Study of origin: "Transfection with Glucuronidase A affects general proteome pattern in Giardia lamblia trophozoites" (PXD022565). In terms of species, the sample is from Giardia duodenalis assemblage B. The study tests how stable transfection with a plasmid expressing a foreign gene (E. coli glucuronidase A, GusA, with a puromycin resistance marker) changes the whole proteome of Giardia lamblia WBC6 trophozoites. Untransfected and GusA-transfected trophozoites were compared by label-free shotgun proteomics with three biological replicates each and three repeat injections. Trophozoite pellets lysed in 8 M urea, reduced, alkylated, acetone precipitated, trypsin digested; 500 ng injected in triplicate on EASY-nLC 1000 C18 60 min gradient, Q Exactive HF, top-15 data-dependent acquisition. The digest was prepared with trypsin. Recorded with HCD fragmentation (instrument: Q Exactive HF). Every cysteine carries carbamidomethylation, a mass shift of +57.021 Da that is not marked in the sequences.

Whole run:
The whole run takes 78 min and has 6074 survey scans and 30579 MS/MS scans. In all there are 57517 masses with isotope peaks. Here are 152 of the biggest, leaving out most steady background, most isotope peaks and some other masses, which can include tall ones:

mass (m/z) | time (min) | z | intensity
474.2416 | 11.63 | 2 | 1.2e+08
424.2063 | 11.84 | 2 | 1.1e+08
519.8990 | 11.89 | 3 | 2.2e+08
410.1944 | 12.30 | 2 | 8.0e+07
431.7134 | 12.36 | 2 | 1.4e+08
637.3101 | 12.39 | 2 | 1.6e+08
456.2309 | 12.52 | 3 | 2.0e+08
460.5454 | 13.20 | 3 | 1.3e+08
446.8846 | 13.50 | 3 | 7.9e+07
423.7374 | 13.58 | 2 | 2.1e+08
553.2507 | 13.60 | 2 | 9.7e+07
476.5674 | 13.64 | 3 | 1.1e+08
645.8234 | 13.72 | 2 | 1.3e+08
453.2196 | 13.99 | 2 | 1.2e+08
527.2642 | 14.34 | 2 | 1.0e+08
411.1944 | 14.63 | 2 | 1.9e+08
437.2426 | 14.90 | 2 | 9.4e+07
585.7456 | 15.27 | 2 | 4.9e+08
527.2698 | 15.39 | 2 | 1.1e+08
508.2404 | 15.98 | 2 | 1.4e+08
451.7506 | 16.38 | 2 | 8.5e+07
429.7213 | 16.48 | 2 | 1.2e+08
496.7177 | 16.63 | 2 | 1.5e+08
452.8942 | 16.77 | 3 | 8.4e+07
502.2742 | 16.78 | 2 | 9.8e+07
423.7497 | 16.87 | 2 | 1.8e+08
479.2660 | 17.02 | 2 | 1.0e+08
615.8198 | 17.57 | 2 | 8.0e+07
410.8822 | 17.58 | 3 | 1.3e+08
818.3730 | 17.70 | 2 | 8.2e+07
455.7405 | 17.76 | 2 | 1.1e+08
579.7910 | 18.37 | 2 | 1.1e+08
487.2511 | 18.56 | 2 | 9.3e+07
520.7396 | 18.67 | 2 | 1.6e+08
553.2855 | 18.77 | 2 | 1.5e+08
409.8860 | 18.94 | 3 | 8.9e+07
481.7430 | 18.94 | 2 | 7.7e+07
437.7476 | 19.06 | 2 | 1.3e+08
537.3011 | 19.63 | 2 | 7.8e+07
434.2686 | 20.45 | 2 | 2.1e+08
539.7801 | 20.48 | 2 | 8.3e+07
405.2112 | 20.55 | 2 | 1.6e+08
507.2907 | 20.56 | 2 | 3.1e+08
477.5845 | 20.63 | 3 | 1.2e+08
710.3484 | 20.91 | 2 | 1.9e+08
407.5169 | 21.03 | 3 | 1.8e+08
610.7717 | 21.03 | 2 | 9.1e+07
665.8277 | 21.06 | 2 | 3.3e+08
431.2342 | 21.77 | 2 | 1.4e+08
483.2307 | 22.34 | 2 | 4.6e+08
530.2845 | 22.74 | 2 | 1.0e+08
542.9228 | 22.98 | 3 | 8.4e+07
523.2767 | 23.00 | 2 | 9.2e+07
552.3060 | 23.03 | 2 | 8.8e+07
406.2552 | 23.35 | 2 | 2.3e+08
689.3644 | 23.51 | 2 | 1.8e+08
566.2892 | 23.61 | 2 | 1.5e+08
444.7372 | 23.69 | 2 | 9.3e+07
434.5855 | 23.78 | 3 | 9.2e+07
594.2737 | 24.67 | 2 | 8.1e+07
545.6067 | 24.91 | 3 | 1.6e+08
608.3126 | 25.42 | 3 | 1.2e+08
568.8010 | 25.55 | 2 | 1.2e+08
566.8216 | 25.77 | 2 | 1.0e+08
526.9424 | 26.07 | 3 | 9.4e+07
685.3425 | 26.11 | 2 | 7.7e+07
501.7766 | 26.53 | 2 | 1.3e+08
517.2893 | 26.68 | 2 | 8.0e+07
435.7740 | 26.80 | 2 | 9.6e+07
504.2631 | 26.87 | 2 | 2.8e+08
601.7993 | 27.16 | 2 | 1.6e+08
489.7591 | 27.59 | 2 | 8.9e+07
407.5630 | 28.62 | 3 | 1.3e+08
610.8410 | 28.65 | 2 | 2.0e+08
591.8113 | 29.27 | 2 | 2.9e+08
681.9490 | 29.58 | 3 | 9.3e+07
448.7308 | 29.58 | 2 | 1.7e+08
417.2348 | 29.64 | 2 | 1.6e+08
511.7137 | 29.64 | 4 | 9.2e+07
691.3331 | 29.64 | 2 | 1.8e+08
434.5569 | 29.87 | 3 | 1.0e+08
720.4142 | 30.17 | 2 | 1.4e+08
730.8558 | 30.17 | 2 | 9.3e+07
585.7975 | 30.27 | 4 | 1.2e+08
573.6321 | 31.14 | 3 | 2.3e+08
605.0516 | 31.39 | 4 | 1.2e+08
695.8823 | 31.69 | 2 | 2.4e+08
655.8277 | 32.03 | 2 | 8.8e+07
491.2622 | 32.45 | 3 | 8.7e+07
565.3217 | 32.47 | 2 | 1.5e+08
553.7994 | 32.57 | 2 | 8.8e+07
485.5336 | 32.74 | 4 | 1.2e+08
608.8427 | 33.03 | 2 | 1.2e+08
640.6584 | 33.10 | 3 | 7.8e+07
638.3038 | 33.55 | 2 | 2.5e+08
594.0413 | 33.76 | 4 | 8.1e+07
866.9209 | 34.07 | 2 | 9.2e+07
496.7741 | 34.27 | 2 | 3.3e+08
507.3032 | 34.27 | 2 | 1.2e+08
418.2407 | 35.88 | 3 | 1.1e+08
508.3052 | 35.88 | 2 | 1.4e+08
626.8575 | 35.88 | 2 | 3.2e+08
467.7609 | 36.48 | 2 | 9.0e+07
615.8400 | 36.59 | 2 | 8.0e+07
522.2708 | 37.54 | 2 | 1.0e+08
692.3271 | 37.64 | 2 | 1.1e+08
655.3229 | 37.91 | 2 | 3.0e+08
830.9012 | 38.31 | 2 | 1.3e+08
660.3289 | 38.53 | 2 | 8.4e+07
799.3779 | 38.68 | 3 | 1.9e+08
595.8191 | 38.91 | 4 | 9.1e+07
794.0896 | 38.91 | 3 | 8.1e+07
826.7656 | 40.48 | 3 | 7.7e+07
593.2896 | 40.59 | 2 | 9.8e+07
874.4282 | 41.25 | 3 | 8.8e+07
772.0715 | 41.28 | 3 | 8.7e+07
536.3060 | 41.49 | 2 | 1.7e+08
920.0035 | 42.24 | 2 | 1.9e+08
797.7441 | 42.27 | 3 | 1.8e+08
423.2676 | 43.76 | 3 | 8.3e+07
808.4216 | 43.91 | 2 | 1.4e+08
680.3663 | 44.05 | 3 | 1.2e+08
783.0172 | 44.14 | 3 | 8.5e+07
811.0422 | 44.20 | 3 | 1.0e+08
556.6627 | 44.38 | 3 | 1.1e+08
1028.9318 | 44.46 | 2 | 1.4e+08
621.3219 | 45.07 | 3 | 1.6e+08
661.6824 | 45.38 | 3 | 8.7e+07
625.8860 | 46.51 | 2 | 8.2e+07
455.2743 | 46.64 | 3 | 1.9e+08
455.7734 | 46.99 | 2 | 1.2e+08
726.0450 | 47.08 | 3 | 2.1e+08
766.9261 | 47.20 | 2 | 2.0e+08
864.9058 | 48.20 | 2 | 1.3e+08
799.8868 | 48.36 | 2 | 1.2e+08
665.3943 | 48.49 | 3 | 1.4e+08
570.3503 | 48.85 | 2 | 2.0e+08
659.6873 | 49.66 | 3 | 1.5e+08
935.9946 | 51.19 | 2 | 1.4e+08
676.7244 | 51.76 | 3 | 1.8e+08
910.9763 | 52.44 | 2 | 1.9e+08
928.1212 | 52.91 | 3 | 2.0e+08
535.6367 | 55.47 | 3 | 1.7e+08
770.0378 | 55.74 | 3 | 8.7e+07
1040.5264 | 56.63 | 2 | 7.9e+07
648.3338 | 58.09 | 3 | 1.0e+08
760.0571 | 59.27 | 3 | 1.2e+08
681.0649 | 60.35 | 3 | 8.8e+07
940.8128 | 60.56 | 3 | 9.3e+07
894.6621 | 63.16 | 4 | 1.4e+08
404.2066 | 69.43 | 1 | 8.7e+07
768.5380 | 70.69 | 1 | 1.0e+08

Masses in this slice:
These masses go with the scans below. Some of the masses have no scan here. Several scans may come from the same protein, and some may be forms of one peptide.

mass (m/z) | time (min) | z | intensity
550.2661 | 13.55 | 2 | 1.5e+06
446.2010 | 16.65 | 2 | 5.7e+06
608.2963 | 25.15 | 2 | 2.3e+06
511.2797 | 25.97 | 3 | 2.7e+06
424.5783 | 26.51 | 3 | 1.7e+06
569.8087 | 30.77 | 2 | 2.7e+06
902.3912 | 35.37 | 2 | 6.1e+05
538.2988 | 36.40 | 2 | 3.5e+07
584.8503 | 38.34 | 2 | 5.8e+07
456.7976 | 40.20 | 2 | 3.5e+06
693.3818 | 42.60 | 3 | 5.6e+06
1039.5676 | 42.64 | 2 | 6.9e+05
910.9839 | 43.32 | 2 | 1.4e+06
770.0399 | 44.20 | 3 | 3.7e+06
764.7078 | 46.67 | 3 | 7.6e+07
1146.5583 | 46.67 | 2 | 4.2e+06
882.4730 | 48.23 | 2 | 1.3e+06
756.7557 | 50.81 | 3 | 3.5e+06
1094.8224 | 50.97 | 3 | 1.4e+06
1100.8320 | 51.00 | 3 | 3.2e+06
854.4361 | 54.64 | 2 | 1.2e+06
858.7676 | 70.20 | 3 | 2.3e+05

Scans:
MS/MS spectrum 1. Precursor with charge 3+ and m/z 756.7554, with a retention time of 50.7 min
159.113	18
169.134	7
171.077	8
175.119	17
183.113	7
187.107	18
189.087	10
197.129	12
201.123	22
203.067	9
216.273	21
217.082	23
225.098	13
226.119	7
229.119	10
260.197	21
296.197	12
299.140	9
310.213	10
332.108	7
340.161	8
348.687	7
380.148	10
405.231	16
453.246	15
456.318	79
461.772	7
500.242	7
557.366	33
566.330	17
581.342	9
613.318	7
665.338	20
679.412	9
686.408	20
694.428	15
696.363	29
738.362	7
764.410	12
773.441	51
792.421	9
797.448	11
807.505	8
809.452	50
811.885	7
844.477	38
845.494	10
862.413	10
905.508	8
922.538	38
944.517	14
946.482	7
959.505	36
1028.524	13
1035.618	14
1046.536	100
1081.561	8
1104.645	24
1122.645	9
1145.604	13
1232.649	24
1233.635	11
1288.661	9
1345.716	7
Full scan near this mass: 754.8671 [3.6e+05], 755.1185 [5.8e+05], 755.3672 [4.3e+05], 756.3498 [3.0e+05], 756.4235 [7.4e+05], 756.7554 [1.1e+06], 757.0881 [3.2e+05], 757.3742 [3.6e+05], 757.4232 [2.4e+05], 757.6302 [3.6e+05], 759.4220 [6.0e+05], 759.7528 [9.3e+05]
Annotated peaks:
159.113 internal SV-28
169.134 internal PV-28
187.107 internal SV
189.087 internal SE-28
197.129 internal PV
201.123 a2
203.067 internal SD
217.082 internal SE
226.119 internal PQ
229.119 b2
260.197 y2
310.213 internal PVL
340.161 internal PQN
348.687 b6^2+
405.231 b7^2+
453.246 internal PQNL
456.318 y4
461.772 b8^2+
557.366 y5
566.330 internal PQNLL
679.412 internal PQNLLL
686.408 y6
696.363 b6
773.441 y7
792.421 b7-17
809.452 b7
844.477 y8
905.508 b8-17
922.538 b8
946.482 b18-17^2+
959.505 y9
1028.524 y10-18
1035.618 b9
1046.536 y10
1104.645 b10-18
1122.645 b10
1145.604 y11
1345.716 y13
Leading candidate: DLKPQNLLLSVSDASETPVLK picked at isotope +1
Conf.: high

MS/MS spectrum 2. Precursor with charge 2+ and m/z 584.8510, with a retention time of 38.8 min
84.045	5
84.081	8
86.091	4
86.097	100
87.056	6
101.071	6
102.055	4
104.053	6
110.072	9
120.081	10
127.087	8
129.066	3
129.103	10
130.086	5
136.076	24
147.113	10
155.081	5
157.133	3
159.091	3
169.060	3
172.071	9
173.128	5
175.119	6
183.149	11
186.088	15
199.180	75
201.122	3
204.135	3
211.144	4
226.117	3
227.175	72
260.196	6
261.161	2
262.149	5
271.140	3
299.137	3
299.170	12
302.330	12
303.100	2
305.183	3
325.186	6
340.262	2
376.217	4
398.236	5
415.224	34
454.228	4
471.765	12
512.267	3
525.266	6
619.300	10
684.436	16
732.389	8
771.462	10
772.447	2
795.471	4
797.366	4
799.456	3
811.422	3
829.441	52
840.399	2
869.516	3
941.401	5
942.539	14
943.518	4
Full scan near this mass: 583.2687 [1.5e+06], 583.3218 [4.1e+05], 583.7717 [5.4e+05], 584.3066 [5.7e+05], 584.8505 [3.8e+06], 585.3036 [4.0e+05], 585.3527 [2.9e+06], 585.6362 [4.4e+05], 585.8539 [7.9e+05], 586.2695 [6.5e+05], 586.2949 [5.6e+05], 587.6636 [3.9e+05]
Annotated peaks:
84.045 E-18 immonium
84.081 K-17 immonium
86.097 L/I immonium
87.056 N immonium
102.055 E immonium
129.103 y1-18
130.086 y1-17
147.113 y1
183.149 internal LP-28
199.180 a2
204.135 y2
211.144 internal LP
227.175 b2
305.183 y3
325.186 internal PLN
340.262 b3
376.217 y4
415.224 y8^2+
454.228 internal PLNE
471.765 y9^2+
525.266 internal PLNEA
619.300 y6
732.389 y7
811.422 y8-18
829.441 y8
942.539 y9
Leading candidate: LILPLNEATGK
Conf.: high

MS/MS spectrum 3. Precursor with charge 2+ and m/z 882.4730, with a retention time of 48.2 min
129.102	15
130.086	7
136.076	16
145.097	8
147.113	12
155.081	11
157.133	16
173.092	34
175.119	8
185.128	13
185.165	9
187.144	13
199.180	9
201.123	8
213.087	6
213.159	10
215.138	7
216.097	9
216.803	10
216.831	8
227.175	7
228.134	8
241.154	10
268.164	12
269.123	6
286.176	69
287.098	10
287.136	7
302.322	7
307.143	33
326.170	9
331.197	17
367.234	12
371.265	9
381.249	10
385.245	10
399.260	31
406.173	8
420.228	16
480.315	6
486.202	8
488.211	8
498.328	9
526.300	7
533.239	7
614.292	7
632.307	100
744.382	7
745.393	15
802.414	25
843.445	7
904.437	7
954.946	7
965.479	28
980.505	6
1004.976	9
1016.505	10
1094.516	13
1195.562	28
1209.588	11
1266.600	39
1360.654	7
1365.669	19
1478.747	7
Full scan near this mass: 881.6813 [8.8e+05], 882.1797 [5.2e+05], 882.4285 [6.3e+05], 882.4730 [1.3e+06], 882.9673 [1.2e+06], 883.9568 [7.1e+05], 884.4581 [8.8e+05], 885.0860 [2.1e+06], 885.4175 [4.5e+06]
Annotated peaks:
129.102 y1-18
130.086 y1-17
136.076 Y immonium
145.097 a2
147.113 y1
155.081 b2-18
157.133 internal AL-28
173.092 b2
185.128 internal AL
185.165 internal LV-28
199.180 internal LL-28
213.087 internal PD
213.159 internal LV
227.175 internal LL
268.164 b3-18
286.176 b3
307.143 y2
326.170 internal LPD
371.265 a4
381.249 b4-18
385.245 internal LVAT
399.260 b4
420.228 y3
480.315 b5-18
486.202 internal PDIC
498.328 b5
614.292 y5-18
632.307 y5
745.393 y6
802.414 y7
965.479 y8
1094.516 y9
1195.562 y10
1266.600 y11
1365.669 y12
1478.747 y13
Leading candidate: TALLVATEYGLPDICK
Conf.: fairly high

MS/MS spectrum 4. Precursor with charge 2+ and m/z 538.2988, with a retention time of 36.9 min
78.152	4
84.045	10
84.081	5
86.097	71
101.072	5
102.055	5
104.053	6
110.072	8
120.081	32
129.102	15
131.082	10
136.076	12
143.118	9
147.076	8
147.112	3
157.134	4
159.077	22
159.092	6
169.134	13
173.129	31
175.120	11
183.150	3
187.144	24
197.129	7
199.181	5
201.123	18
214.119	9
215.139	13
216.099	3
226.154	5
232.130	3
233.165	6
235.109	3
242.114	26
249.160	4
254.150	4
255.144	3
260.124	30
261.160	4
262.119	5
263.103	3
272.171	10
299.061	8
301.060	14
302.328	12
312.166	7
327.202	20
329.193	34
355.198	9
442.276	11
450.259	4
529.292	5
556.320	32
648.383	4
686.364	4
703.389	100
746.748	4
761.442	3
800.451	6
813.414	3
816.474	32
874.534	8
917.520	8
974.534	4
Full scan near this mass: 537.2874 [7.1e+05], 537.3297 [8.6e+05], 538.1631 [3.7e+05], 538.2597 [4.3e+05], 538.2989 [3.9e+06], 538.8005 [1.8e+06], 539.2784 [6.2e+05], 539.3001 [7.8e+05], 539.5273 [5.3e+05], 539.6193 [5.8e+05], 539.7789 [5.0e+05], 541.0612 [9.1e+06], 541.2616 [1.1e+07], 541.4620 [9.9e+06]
Annotated peaks:
86.097 L/I immonium
120.081 F immonium
131.082 a2
159.077 b2
175.120 y1
187.144 internal TI-28
197.129 internal TI-18
215.139 internal TI
232.130 a3
233.165 internal IF-28
242.114 b3-18
255.144 y2-17
260.124 b3
261.160 internal IF
262.119 internal FN
272.171 y2
312.166 y3-17
329.193 y3
355.198 b4-18
442.276 y4
450.259 y8-18^2+
529.292 p-18^2+
556.320 y5
686.364 y6-17
703.389 y6
816.474 y7
917.520 y8
974.534 y9
Leading candidate: TGTIFNIGPR
Conf.: high

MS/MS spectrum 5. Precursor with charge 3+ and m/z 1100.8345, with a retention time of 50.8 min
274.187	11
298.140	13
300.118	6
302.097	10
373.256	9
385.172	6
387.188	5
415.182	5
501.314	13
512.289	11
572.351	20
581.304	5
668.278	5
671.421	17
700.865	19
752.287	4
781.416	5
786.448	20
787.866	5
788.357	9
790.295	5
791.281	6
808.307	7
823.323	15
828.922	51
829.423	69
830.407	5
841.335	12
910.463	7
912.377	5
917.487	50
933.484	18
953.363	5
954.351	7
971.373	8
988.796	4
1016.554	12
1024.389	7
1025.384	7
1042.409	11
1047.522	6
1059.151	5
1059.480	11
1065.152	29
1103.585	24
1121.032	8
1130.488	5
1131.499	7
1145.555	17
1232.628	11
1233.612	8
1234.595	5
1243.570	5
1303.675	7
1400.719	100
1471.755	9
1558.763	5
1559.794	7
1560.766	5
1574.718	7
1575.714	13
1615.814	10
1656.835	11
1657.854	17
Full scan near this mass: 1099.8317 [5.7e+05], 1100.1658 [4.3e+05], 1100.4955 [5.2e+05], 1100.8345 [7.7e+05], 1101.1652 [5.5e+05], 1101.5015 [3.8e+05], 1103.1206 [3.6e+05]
Annotated peaks:
274.187 y2
298.140 internal PAE
300.118 internal AP[+15.9949]D
373.256 y3
385.172 internal PAES
387.188 internal AESV
501.314 y4
572.351 y5
671.421 y6
700.865 y13^2+
786.448 y7
790.295 b8-18
791.281 b8-17
808.307 b8
917.487 y8
953.363 b9-18
954.351 b9-17
971.373 b9
1016.554 y9
1024.389 b10-18
1025.384 b10-17
1042.409 b10
1103.585 y10
1232.628 y11
1303.675 y12
1400.719 y13
1471.755 y14
1615.814 y16
Leading candidate: GANDESAYYAP[+15.9949]DSYYGSAPAESVMDVAQVVR picked at isotope +2
Conf.: fairly high

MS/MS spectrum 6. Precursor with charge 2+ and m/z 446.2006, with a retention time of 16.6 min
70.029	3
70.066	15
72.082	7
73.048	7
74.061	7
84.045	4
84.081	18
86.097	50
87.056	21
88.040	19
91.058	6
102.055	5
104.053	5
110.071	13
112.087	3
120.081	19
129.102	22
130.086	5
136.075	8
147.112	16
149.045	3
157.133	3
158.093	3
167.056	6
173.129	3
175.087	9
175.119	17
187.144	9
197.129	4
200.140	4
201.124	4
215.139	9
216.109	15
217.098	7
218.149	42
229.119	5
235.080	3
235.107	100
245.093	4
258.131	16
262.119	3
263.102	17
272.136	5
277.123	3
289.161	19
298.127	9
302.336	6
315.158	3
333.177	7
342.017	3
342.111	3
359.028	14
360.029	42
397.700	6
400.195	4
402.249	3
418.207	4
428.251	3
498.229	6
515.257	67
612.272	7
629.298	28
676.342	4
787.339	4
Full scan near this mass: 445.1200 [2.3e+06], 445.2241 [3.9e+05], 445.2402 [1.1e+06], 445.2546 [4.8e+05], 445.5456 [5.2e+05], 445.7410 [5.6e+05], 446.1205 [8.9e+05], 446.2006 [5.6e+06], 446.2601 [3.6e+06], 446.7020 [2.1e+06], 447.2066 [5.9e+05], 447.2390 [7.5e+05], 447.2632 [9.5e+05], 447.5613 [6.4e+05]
Annotated peaks:
70.066 P immonium
84.045 E-18 immonium
87.056 N immonium
88.040 a1
102.055 E immonium
112.087 R-17 immonium
120.081 F immonium
158.093 y1-17
175.119 y1
235.107 a2
245.093 b2-18
258.131 y4^2+
262.119 internal FN
263.102 b2
272.136 y2-17
289.161 y2
315.158 y5^2+
400.195 y3-18
418.207 y3
498.229 y4-17
515.257 y4
612.272 y5-17
629.298 y5
Leading candidate: DFNPENR
Conf.: high

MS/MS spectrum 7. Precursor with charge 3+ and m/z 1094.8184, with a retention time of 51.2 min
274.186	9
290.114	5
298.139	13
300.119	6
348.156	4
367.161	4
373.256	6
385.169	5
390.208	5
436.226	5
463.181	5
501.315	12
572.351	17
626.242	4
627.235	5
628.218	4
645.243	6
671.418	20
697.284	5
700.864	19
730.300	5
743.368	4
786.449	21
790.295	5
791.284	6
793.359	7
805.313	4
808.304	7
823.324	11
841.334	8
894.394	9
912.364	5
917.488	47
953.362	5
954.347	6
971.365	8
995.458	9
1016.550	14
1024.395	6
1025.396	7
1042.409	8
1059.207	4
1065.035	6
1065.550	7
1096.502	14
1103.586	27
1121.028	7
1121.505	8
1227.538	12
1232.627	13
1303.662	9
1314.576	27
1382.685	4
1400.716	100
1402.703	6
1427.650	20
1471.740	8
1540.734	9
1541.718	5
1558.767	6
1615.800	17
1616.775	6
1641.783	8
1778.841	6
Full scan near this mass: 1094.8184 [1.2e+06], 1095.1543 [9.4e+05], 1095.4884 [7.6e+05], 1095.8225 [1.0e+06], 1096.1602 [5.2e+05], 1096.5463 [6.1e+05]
Annotated peaks:
274.186 y2
298.139 internal PAE
300.119 internal PDS
373.256 y3
385.169 internal PAES
463.181 internal PDSY
501.315 y4
572.351 y5
626.242 internal PDSYY
627.235 b7-18
628.218 b7-17
645.243 b7
671.418 y6
700.864 y13^2+
786.449 y7
790.295 b8-18
791.284 b8-17
808.304 b8
917.488 y8
953.362 b9-18
954.347 b9-17
971.365 b9
1016.550 y9
1024.395 b10-18
1025.396 b10-17
1042.409 b10
1103.586 y10
1121.028 y21^2+
1232.627 y11
1303.662 y12
1382.685 y13-18
1400.716 y13
1471.740 y14
1558.767 y15
1615.800 y16
1778.841 y17
Leading candidate: GANDESAYYAPDSYYGSAPAESVMDVAQVVR
Conf.: high

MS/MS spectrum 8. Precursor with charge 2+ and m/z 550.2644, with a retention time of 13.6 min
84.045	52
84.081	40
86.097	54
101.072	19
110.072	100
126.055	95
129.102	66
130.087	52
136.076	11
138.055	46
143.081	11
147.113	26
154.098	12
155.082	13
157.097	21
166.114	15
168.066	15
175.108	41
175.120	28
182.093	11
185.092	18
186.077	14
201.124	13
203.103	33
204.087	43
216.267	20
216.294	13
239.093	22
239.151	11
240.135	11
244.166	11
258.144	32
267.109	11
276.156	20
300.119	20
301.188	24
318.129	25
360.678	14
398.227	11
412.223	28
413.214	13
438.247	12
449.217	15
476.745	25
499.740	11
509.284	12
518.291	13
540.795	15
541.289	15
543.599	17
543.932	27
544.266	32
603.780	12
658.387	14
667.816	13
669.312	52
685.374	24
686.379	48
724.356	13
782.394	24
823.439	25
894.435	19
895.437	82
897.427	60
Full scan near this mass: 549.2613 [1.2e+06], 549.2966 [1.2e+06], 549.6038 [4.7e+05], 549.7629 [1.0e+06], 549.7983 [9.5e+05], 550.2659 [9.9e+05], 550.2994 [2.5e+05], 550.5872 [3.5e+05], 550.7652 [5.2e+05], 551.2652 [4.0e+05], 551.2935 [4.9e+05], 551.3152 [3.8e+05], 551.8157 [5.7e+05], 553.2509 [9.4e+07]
Annotated peaks:
84.081 K-17 immonium
86.097 L/I immonium
110.072 H immonium
129.102 y1-18
130.087 y1-17
147.113 y1
175.108 a2
185.092 b2-18
203.103 b2
244.166 y2
300.119 b3-18
301.188 y3
318.129 b3
438.247 y4
449.217 y8^2+
499.740 y9^2+
509.284 y5
669.312 y6
782.394 y7
897.427 y8
Leading candidate: TTDICAHGPK
Conf.: high

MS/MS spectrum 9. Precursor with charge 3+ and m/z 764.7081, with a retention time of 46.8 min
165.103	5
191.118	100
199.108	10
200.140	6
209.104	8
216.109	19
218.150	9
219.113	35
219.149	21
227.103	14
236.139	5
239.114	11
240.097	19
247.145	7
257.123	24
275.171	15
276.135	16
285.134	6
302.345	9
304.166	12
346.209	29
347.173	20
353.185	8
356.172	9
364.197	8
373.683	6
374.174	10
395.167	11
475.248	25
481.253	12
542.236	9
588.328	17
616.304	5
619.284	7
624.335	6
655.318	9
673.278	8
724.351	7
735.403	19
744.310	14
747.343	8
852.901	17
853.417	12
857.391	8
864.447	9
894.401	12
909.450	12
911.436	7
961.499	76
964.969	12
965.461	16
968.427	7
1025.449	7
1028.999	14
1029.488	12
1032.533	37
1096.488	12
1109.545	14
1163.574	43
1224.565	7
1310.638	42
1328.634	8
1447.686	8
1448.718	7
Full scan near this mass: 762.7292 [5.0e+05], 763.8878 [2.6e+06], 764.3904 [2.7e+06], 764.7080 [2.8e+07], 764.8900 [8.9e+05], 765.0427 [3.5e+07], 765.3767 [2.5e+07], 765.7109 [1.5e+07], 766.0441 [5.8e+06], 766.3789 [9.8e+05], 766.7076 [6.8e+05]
Annotated peaks:
191.118 a2
199.108 internal PE-28
200.140 y2-18
209.104 internal AH
218.150 y2
219.113 b2
227.103 internal PE
257.123 internal QQ
275.171 y3
276.135 internal FQ
285.134 internal HF
346.209 y4
347.173 b3
356.172 internal AHF
374.174 internal PEF
395.167 internal GEAH
475.248 y5
481.253 y9^2+
588.328 y6
724.351 y13^2+
735.403 y7
852.901 b15^2+
864.447 y8
909.450 b16^2+
961.499 y9
965.461 b9-17
1028.999 b19-18^2+
1029.488 b19-17^2+
1032.533 y10
1163.574 y11
1310.638 y12
1447.686 y13
Leading candidate: AFQQLGEAHFMAPEFIEAGAK
Conf.: high

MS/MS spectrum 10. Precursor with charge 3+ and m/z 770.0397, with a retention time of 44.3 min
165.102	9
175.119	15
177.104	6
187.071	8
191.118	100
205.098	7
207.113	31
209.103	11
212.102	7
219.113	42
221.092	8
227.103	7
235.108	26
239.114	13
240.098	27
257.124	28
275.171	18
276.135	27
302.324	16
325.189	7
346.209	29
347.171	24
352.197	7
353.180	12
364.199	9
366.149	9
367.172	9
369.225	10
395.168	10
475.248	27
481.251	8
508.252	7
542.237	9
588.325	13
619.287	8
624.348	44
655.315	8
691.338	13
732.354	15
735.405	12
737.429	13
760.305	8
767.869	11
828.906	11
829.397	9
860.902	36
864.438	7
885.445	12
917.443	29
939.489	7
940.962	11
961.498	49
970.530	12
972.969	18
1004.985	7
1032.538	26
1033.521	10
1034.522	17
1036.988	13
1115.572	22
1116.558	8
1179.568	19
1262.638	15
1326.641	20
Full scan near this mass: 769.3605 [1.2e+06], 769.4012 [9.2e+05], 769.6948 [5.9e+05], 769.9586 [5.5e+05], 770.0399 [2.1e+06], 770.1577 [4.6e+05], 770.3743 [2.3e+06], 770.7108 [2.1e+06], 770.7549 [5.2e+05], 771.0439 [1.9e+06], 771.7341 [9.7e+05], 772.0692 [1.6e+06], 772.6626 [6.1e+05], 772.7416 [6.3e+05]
Against scan 9, the neutral mass is about 15.99 Da heavier. The peaks in common include scan 9's y3, y4, y5, y7, y8, y9, y9^2+ and y10. Shifted by that mass, divided by the ion's charge: that scan's b15^2+ to 860.902, b16^2+ to 917.443, y11 to 1179.568, y12 to 1326.641, y13^2+ to 732.354.
Annotated peaks:
187.071 internal GE
191.118 a2
209.103 internal AH
219.113 b2
227.103 internal PE
257.124 internal QQ
275.171 y3
276.135 internal FQ
346.209 y4
347.171 b3
366.149 internal FM[+15.9949]A
395.168 internal GEAH
475.248 y5
481.251 y9^2+
508.252 y10-17^2+
655.315 y12-17^2+
732.354 y13^2+
735.405 y7
767.869 y14^2+
860.902 b15^2+
864.438 y8
917.443 b16^2+
961.498 y9
1032.538 y10
1036.988 b19-18^2+
1115.572 y11-64
1179.568 y11
1262.638 y12-64
1326.641 y12
Leading candidate: AFQQLGEAHFM[+15.9949]APEFIEAGAK
Conf.: high

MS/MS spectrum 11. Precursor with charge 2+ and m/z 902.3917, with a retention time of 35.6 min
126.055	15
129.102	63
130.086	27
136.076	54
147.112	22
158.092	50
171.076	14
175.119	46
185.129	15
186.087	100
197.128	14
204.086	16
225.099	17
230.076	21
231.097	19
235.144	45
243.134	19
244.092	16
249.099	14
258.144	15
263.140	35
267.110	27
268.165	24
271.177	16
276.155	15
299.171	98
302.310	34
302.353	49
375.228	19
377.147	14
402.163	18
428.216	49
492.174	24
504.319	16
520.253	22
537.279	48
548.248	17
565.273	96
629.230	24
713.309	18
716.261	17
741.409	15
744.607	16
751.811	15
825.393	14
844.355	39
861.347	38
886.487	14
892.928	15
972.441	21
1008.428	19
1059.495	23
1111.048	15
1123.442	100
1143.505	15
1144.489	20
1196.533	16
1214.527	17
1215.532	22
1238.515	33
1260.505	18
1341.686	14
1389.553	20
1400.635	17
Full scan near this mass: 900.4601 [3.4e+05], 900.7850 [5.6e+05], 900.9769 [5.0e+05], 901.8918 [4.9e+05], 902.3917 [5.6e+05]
Annotated peaks:
136.076 Y immonium
158.092 a2
185.129 internal AL
186.087 b2
225.099 internal SH
230.076 internal ND
231.097 y2
243.134 internal LE
249.099 internal EH-18
267.110 internal EH
271.177 a3
299.171 b3
377.147 internal NDF
428.216 b4
492.174 internal NDFD
537.279 a5
548.248 b5-17
565.273 b5
713.309 b12^2+
825.393 b7
844.355 b14^2+
972.441 b8
1059.495 b9
1123.442 y9-18
1196.533 b10
1238.515 y10
Leading candidate: NALEHPYFSHNDFDP picked at isotope +1
Conf.: high

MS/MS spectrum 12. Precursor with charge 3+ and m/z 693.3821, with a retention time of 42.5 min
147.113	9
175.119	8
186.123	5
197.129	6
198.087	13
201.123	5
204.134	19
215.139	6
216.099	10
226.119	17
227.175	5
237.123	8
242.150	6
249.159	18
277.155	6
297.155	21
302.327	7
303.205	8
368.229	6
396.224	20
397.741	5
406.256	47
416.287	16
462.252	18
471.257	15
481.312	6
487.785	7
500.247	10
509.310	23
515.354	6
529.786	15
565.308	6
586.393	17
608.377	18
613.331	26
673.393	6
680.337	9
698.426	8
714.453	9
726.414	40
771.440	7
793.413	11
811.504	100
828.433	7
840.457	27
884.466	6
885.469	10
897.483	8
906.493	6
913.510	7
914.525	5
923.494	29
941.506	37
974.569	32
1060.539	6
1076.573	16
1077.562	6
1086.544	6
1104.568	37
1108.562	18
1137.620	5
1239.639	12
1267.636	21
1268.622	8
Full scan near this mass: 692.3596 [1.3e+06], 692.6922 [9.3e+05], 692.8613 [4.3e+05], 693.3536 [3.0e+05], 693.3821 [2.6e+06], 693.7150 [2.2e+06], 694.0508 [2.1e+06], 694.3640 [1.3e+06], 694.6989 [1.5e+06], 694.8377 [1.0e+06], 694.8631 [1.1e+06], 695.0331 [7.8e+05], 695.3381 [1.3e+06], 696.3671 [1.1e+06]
Annotated peaks:
147.113 y1
186.123 y2-18
198.087 internal NT-18
204.134 y2
216.099 internal NT
226.119 internal PQ
227.175 internal LI
297.155 internal PQA
303.205 y3
396.224 internal PQAV
397.741 y8-17^2+
406.256 y8^2+
416.287 y4
462.252 b8-18^2+
471.257 b8^2+
487.785 y9^2+
500.247 b4
509.310 internal PQAVL
515.354 y5
586.393 y6
608.377 internal PQAVLV
613.331 b5
714.453 y7
726.414 b6
811.504 y8
840.457 b7
913.510 a8
923.494 b8-18
941.506 b8
974.569 y9
1076.573 a9
1104.568 b9
1239.639 a10
1267.636 b10
Leading candidate: VRDELINTYYPQAVLVGK
Conf.: high

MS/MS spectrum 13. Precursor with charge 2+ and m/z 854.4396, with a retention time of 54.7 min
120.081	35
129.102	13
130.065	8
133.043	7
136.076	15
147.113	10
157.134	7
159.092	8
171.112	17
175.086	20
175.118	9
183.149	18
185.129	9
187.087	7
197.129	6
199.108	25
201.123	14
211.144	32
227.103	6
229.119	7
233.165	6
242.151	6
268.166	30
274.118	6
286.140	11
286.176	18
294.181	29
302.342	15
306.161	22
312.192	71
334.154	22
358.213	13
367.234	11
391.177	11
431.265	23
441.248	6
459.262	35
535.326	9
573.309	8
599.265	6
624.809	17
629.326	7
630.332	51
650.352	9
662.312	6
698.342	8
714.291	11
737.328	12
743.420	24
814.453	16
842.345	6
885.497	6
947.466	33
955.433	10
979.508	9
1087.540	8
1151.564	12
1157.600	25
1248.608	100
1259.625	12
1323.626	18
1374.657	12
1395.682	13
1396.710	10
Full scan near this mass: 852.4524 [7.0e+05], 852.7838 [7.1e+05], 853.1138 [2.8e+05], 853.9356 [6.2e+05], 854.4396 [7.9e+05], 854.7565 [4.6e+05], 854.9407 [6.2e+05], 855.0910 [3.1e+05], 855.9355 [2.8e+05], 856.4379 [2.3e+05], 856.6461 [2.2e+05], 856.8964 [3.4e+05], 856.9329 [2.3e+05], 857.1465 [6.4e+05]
Annotated peaks:
120.081 F immonium
129.102 y1-18
147.113 y1
171.112 a2
199.108 b2
294.181 y2
312.192 b3
358.213 internal PLF
431.265 a4
441.248 b4-18
459.262 b4
535.326 y4
599.265 internal PGDSEI
624.809 y11^2+
650.352 y5
698.342 y12^2+
979.508 y8
1151.564 y10
1248.608 y11
1395.682 y12
Leading candidate: TPLFPGDSEIDQLFK picked at isotope +1
Conf.: high

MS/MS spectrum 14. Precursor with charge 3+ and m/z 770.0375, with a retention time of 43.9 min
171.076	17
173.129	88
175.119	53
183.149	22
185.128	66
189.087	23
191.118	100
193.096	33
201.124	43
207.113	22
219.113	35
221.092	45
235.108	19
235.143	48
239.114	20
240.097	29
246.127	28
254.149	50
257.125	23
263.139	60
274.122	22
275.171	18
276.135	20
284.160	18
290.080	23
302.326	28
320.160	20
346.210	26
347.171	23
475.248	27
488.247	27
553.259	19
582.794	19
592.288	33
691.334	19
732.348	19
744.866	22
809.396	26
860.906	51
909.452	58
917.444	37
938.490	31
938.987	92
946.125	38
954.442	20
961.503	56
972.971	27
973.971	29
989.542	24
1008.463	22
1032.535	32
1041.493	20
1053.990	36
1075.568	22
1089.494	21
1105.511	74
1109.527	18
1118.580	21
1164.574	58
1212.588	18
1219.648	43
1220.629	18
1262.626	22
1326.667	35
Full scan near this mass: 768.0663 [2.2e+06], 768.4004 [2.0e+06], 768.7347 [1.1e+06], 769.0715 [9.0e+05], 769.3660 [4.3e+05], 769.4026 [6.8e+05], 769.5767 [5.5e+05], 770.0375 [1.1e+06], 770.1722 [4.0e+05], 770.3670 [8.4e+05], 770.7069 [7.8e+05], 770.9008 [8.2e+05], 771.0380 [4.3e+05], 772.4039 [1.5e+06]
Same precursor as scan 10 and at about the same time. Recurring here: that scan's b15^2+, b16^2+, y3, y4, y5, y9, y10 and y13^2+.
Annotated peaks:
191.118 a2
201.124 y2-17
219.113 b2
275.171 y3
346.210 y4
347.171 b3
475.248 y5
732.348 y13^2+
860.906 b15^2+
917.444 b16^2+
961.503 y9
972.971 y18-17^2+
1008.463 b18-18^2+
1032.535 y10
1212.588 b11-64
Leading candidate: AFQQLGEAHFM[+15.9949]APEFIEAGAK
Conf.: fairly high
Alternatives: SLCESLENRIPGPFDMSQAR picked at isotope +1, very low
Another sequence also explains some of the peaks.

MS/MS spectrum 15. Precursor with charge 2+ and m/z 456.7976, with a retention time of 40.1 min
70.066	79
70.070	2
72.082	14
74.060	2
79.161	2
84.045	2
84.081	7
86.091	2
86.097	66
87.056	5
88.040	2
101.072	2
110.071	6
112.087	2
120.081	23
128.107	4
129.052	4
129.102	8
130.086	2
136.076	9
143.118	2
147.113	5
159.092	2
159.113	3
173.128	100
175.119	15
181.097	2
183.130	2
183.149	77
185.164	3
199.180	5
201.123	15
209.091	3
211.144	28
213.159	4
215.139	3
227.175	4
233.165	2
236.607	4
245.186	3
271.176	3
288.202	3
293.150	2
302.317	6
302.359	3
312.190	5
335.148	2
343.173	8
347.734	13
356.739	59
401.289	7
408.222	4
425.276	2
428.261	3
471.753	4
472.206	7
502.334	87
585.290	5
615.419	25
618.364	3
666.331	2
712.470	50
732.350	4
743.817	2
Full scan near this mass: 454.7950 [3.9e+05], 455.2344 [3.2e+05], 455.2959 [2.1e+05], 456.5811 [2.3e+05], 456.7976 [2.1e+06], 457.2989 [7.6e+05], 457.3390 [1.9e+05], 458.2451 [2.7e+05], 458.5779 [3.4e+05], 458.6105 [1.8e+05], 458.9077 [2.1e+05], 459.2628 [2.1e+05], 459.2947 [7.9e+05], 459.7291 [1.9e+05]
Annotated peaks:
70.066 P immonium
74.060 T immonium
86.097 L/I immonium
112.087 R-17 immonium
173.128 a2
175.119 y1
183.149 internal IP-28
199.180 internal LL-28
201.123 b2
211.144 internal IP
215.139 internal IT
227.175 internal LL
271.176 y2-17
288.202 y2
312.190 internal PIT
347.734 y6-18^2+
356.739 y6^2+
401.289 y3
425.276 internal IPIT
502.334 y4
615.419 y5
712.470 y6
Leading candidate: SIPITLLR
Conf.: fairly high
Alternatives: SIPLTLIR, very low
The I/L forms fit the peaks equally well.

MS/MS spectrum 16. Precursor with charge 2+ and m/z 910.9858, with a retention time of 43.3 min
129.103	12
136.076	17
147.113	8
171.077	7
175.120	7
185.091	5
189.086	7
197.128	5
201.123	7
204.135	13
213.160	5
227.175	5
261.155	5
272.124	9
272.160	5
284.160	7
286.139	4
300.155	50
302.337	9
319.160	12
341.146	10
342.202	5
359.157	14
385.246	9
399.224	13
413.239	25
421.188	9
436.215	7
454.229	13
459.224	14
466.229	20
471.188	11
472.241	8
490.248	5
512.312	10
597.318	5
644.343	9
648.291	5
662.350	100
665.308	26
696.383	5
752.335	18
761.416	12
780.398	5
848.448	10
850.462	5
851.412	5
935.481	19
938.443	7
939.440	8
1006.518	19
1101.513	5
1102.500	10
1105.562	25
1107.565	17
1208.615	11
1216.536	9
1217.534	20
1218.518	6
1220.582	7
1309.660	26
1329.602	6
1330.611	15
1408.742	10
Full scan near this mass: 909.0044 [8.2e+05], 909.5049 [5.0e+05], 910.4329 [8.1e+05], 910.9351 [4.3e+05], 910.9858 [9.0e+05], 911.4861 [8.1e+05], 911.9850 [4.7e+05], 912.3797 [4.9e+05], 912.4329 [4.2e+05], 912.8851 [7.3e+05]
Annotated peaks:
129.103 y1-18
147.113 y1
197.128 internal VP
201.123 internal VT
204.135 y2
213.160 internal IV
227.175 internal II
272.160 a3
284.160 internal SVP
300.155 b3
319.160 y3
342.202 internal DII
385.246 a4
413.239 b4
459.224 internal PVFD
466.229 y4
512.312 b5
644.343 y6-18
662.350 y6
761.416 y7
848.448 y8
935.481 y9
1006.518 y10
1107.565 y11
1208.615 y12
1309.660 y13
1408.742 y14
Leading candidate: ADIIVTTTASSVPVFDGK
Conf.: high
Probably mixed in: STTSLIDYSVSPFCNK/2 at m/z 909.93, with b2 189.086, y2 261.155, y3 421.188, b5 490.248, y5 665.308, y6 752.335, y7 851.412, y8 938.443, y10 1216.536

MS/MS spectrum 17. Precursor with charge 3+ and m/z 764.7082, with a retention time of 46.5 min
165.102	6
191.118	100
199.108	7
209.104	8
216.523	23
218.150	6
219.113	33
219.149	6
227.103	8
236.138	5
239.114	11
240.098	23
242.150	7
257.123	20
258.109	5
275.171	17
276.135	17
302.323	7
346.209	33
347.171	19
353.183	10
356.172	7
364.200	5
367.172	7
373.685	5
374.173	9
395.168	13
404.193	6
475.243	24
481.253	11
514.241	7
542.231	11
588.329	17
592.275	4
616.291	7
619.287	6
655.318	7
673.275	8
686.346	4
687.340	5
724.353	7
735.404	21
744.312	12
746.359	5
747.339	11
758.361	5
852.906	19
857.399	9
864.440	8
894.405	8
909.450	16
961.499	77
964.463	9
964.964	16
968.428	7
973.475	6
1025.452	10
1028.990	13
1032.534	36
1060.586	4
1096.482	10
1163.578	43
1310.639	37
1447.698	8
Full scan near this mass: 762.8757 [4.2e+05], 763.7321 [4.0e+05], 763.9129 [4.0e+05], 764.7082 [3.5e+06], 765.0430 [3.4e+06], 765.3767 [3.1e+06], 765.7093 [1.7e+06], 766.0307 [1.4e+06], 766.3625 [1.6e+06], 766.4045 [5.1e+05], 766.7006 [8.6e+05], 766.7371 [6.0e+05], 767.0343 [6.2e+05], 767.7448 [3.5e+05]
The same precursor as scan 9 and at about the same time. The peaks in common include that scan's y8, y9, y9^2+, y10, y11, y12, y13 and y13^2+.
Annotated peaks:
191.118 a2
199.108 internal PE-28
209.104 internal AH
218.150 y2
219.113 b2
227.103 internal PE
240.098 internal GEA-18
242.150 internal QL
257.123 internal QQ
258.109 internal GEA
275.171 y3
276.135 internal FQ
346.209 y4
347.171 b3
356.172 internal AHF
374.173 internal PEF
395.168 internal GEAH
404.193 internal FQQ
481.253 y9^2+
588.329 y6
724.353 y13^2+
735.404 y7
864.440 y8
961.499 y9
964.463 b9-18
973.475 y18^2+
1028.990 b19-18^2+
1032.534 y10
1163.578 y11
1310.639 y12
1447.698 y13
Leading candidate: AFQQLGEAHFMAPEFIEAGAK
Conf.: high

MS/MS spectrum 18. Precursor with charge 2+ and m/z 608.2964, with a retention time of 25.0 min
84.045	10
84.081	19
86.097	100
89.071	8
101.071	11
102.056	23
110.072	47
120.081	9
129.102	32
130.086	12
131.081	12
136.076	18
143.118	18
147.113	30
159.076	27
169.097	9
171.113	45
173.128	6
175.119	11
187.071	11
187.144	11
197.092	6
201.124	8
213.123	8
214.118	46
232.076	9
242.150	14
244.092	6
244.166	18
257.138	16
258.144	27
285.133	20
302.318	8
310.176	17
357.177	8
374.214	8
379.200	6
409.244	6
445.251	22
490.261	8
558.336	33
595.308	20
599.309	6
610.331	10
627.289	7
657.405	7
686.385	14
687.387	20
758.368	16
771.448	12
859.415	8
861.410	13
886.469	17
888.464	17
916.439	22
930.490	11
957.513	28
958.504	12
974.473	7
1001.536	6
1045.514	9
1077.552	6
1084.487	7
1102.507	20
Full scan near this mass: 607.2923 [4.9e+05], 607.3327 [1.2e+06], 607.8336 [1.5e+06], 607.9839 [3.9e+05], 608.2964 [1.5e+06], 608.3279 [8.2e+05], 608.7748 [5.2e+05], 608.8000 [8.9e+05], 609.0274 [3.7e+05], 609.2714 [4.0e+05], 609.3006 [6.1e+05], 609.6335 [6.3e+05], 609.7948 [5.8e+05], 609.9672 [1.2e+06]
Annotated peaks:
84.045 E-18 immonium
84.081 K-17 immonium
86.097 L/I immonium
102.056 E immonium
129.102 y1-18
130.086 y1-17
136.076 Y immonium
143.118 a2
147.113 y1
171.113 b2
244.092 internal GEG
310.176 y2
357.177 b4
409.244 y3
595.308 y5
758.368 y6
859.415 y7
916.439 y8
1084.487 y10-18
1102.507 y10
Leading candidate: LGEGTYGEVYK
Conf.: high

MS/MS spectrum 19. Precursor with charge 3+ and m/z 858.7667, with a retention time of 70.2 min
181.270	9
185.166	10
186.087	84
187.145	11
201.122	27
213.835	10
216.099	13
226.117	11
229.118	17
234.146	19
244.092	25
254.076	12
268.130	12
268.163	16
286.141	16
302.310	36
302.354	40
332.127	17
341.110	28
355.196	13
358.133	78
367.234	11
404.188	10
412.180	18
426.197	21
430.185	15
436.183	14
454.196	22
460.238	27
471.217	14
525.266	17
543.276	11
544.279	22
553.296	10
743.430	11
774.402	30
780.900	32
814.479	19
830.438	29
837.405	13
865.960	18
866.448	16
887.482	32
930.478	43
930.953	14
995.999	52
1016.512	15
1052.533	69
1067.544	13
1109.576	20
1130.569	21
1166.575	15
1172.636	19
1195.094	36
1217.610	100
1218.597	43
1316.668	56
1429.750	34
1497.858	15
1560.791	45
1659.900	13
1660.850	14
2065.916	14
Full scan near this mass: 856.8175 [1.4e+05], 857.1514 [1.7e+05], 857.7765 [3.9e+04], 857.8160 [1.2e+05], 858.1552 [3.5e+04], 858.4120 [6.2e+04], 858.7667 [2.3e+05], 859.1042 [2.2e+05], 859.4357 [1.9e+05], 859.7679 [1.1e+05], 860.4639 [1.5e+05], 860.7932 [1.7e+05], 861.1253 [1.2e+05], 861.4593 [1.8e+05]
Annotated peaks:
186.087 b2
201.122 internal DI-28
229.118 internal DI
234.146 y2
244.092 internal NE
332.127 internal MEA
341.110 b4-17
358.133 b4
454.196 b5-17
460.238 y4
471.217 b5
774.402 y7
780.900 y14^2+
830.438 y15^2+
865.960 y16^2+
887.482 y8
930.478 y17^2+
995.999 y18^2+
1016.512 y9
1052.533 y19^2+
1130.569 y10
1166.575 y21^2+
1195.094 y22^2+
1217.610 y11
1316.668 y12
1429.750 y13
1560.791 y14
1659.900 y15
Leading candidate: NAGDILMEAVMLVSNELASRPESK
Conf.: high

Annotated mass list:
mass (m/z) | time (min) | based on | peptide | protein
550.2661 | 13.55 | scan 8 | TTDICAHGPK | -
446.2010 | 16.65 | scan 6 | DFNPENR | -
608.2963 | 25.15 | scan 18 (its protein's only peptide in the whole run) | LGEGTYGEVYK | cyclin-dependent kinase (A0A132NQB9) (rests on one peptide)
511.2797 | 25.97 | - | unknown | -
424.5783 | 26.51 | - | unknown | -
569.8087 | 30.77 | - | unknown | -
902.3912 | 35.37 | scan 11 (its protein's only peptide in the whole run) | NALEHPYFSHNDFDP picked at isotope +1 | cyclin-dependent kinase (A0A132NQB9) (rests on one peptide)
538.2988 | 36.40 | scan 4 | TGTIFNIGPR | -
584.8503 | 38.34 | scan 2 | LILPLNEATGK | -
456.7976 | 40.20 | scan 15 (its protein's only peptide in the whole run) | SIPITLLR | Uncharacterized protein (A0A132NQX5) (rests on one peptide)
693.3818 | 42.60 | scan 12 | VRDELINTYYPQAVLVGK | -
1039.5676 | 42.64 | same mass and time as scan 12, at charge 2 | VRDELINTYYPQAVLVGK | -
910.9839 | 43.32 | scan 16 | ADIIVTTTASSVPVFDGK | -
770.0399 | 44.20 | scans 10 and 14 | AFQQLGEAHFM[+15.9949]APEFIEAGAK | -
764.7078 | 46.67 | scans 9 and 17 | AFQQLGEAHFMAPEFIEAGAK | -
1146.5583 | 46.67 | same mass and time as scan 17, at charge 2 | AFQQLGEAHFMAPEFIEAGAK | -
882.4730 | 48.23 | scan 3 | TALLVATEYGLPDICK | -
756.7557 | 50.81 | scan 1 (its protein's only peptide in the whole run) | DLKPQNLLLSVSDASETPVLK picked at isotope +1 | cyclin-dependent kinase (A0A132NQB9) (rests on one peptide)
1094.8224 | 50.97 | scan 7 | GANDESAYYAPDSYYGSAPAESVMDVAQVVR | -
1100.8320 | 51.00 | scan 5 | GANDESAYYAP[+15.9949]DSYYGSAPAESVMDVAQVVR picked at isotope +2 | -
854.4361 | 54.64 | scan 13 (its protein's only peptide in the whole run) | TPLFPGDSEIDQLFK picked at isotope +1 | cyclin-dependent kinase (A0A132NQB9) (rests on one peptide)
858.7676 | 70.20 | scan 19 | NAGDILMEAVMLVSNELASRPESK | -

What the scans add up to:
- Scans 1, 11, 13 and 18: 4 peptides of cyclin-dependent kinase (QR46_3769, A0A132NQB9). These scans cover residues 31-41, 146-166, 224-238 and 304-318 of its 318 residues.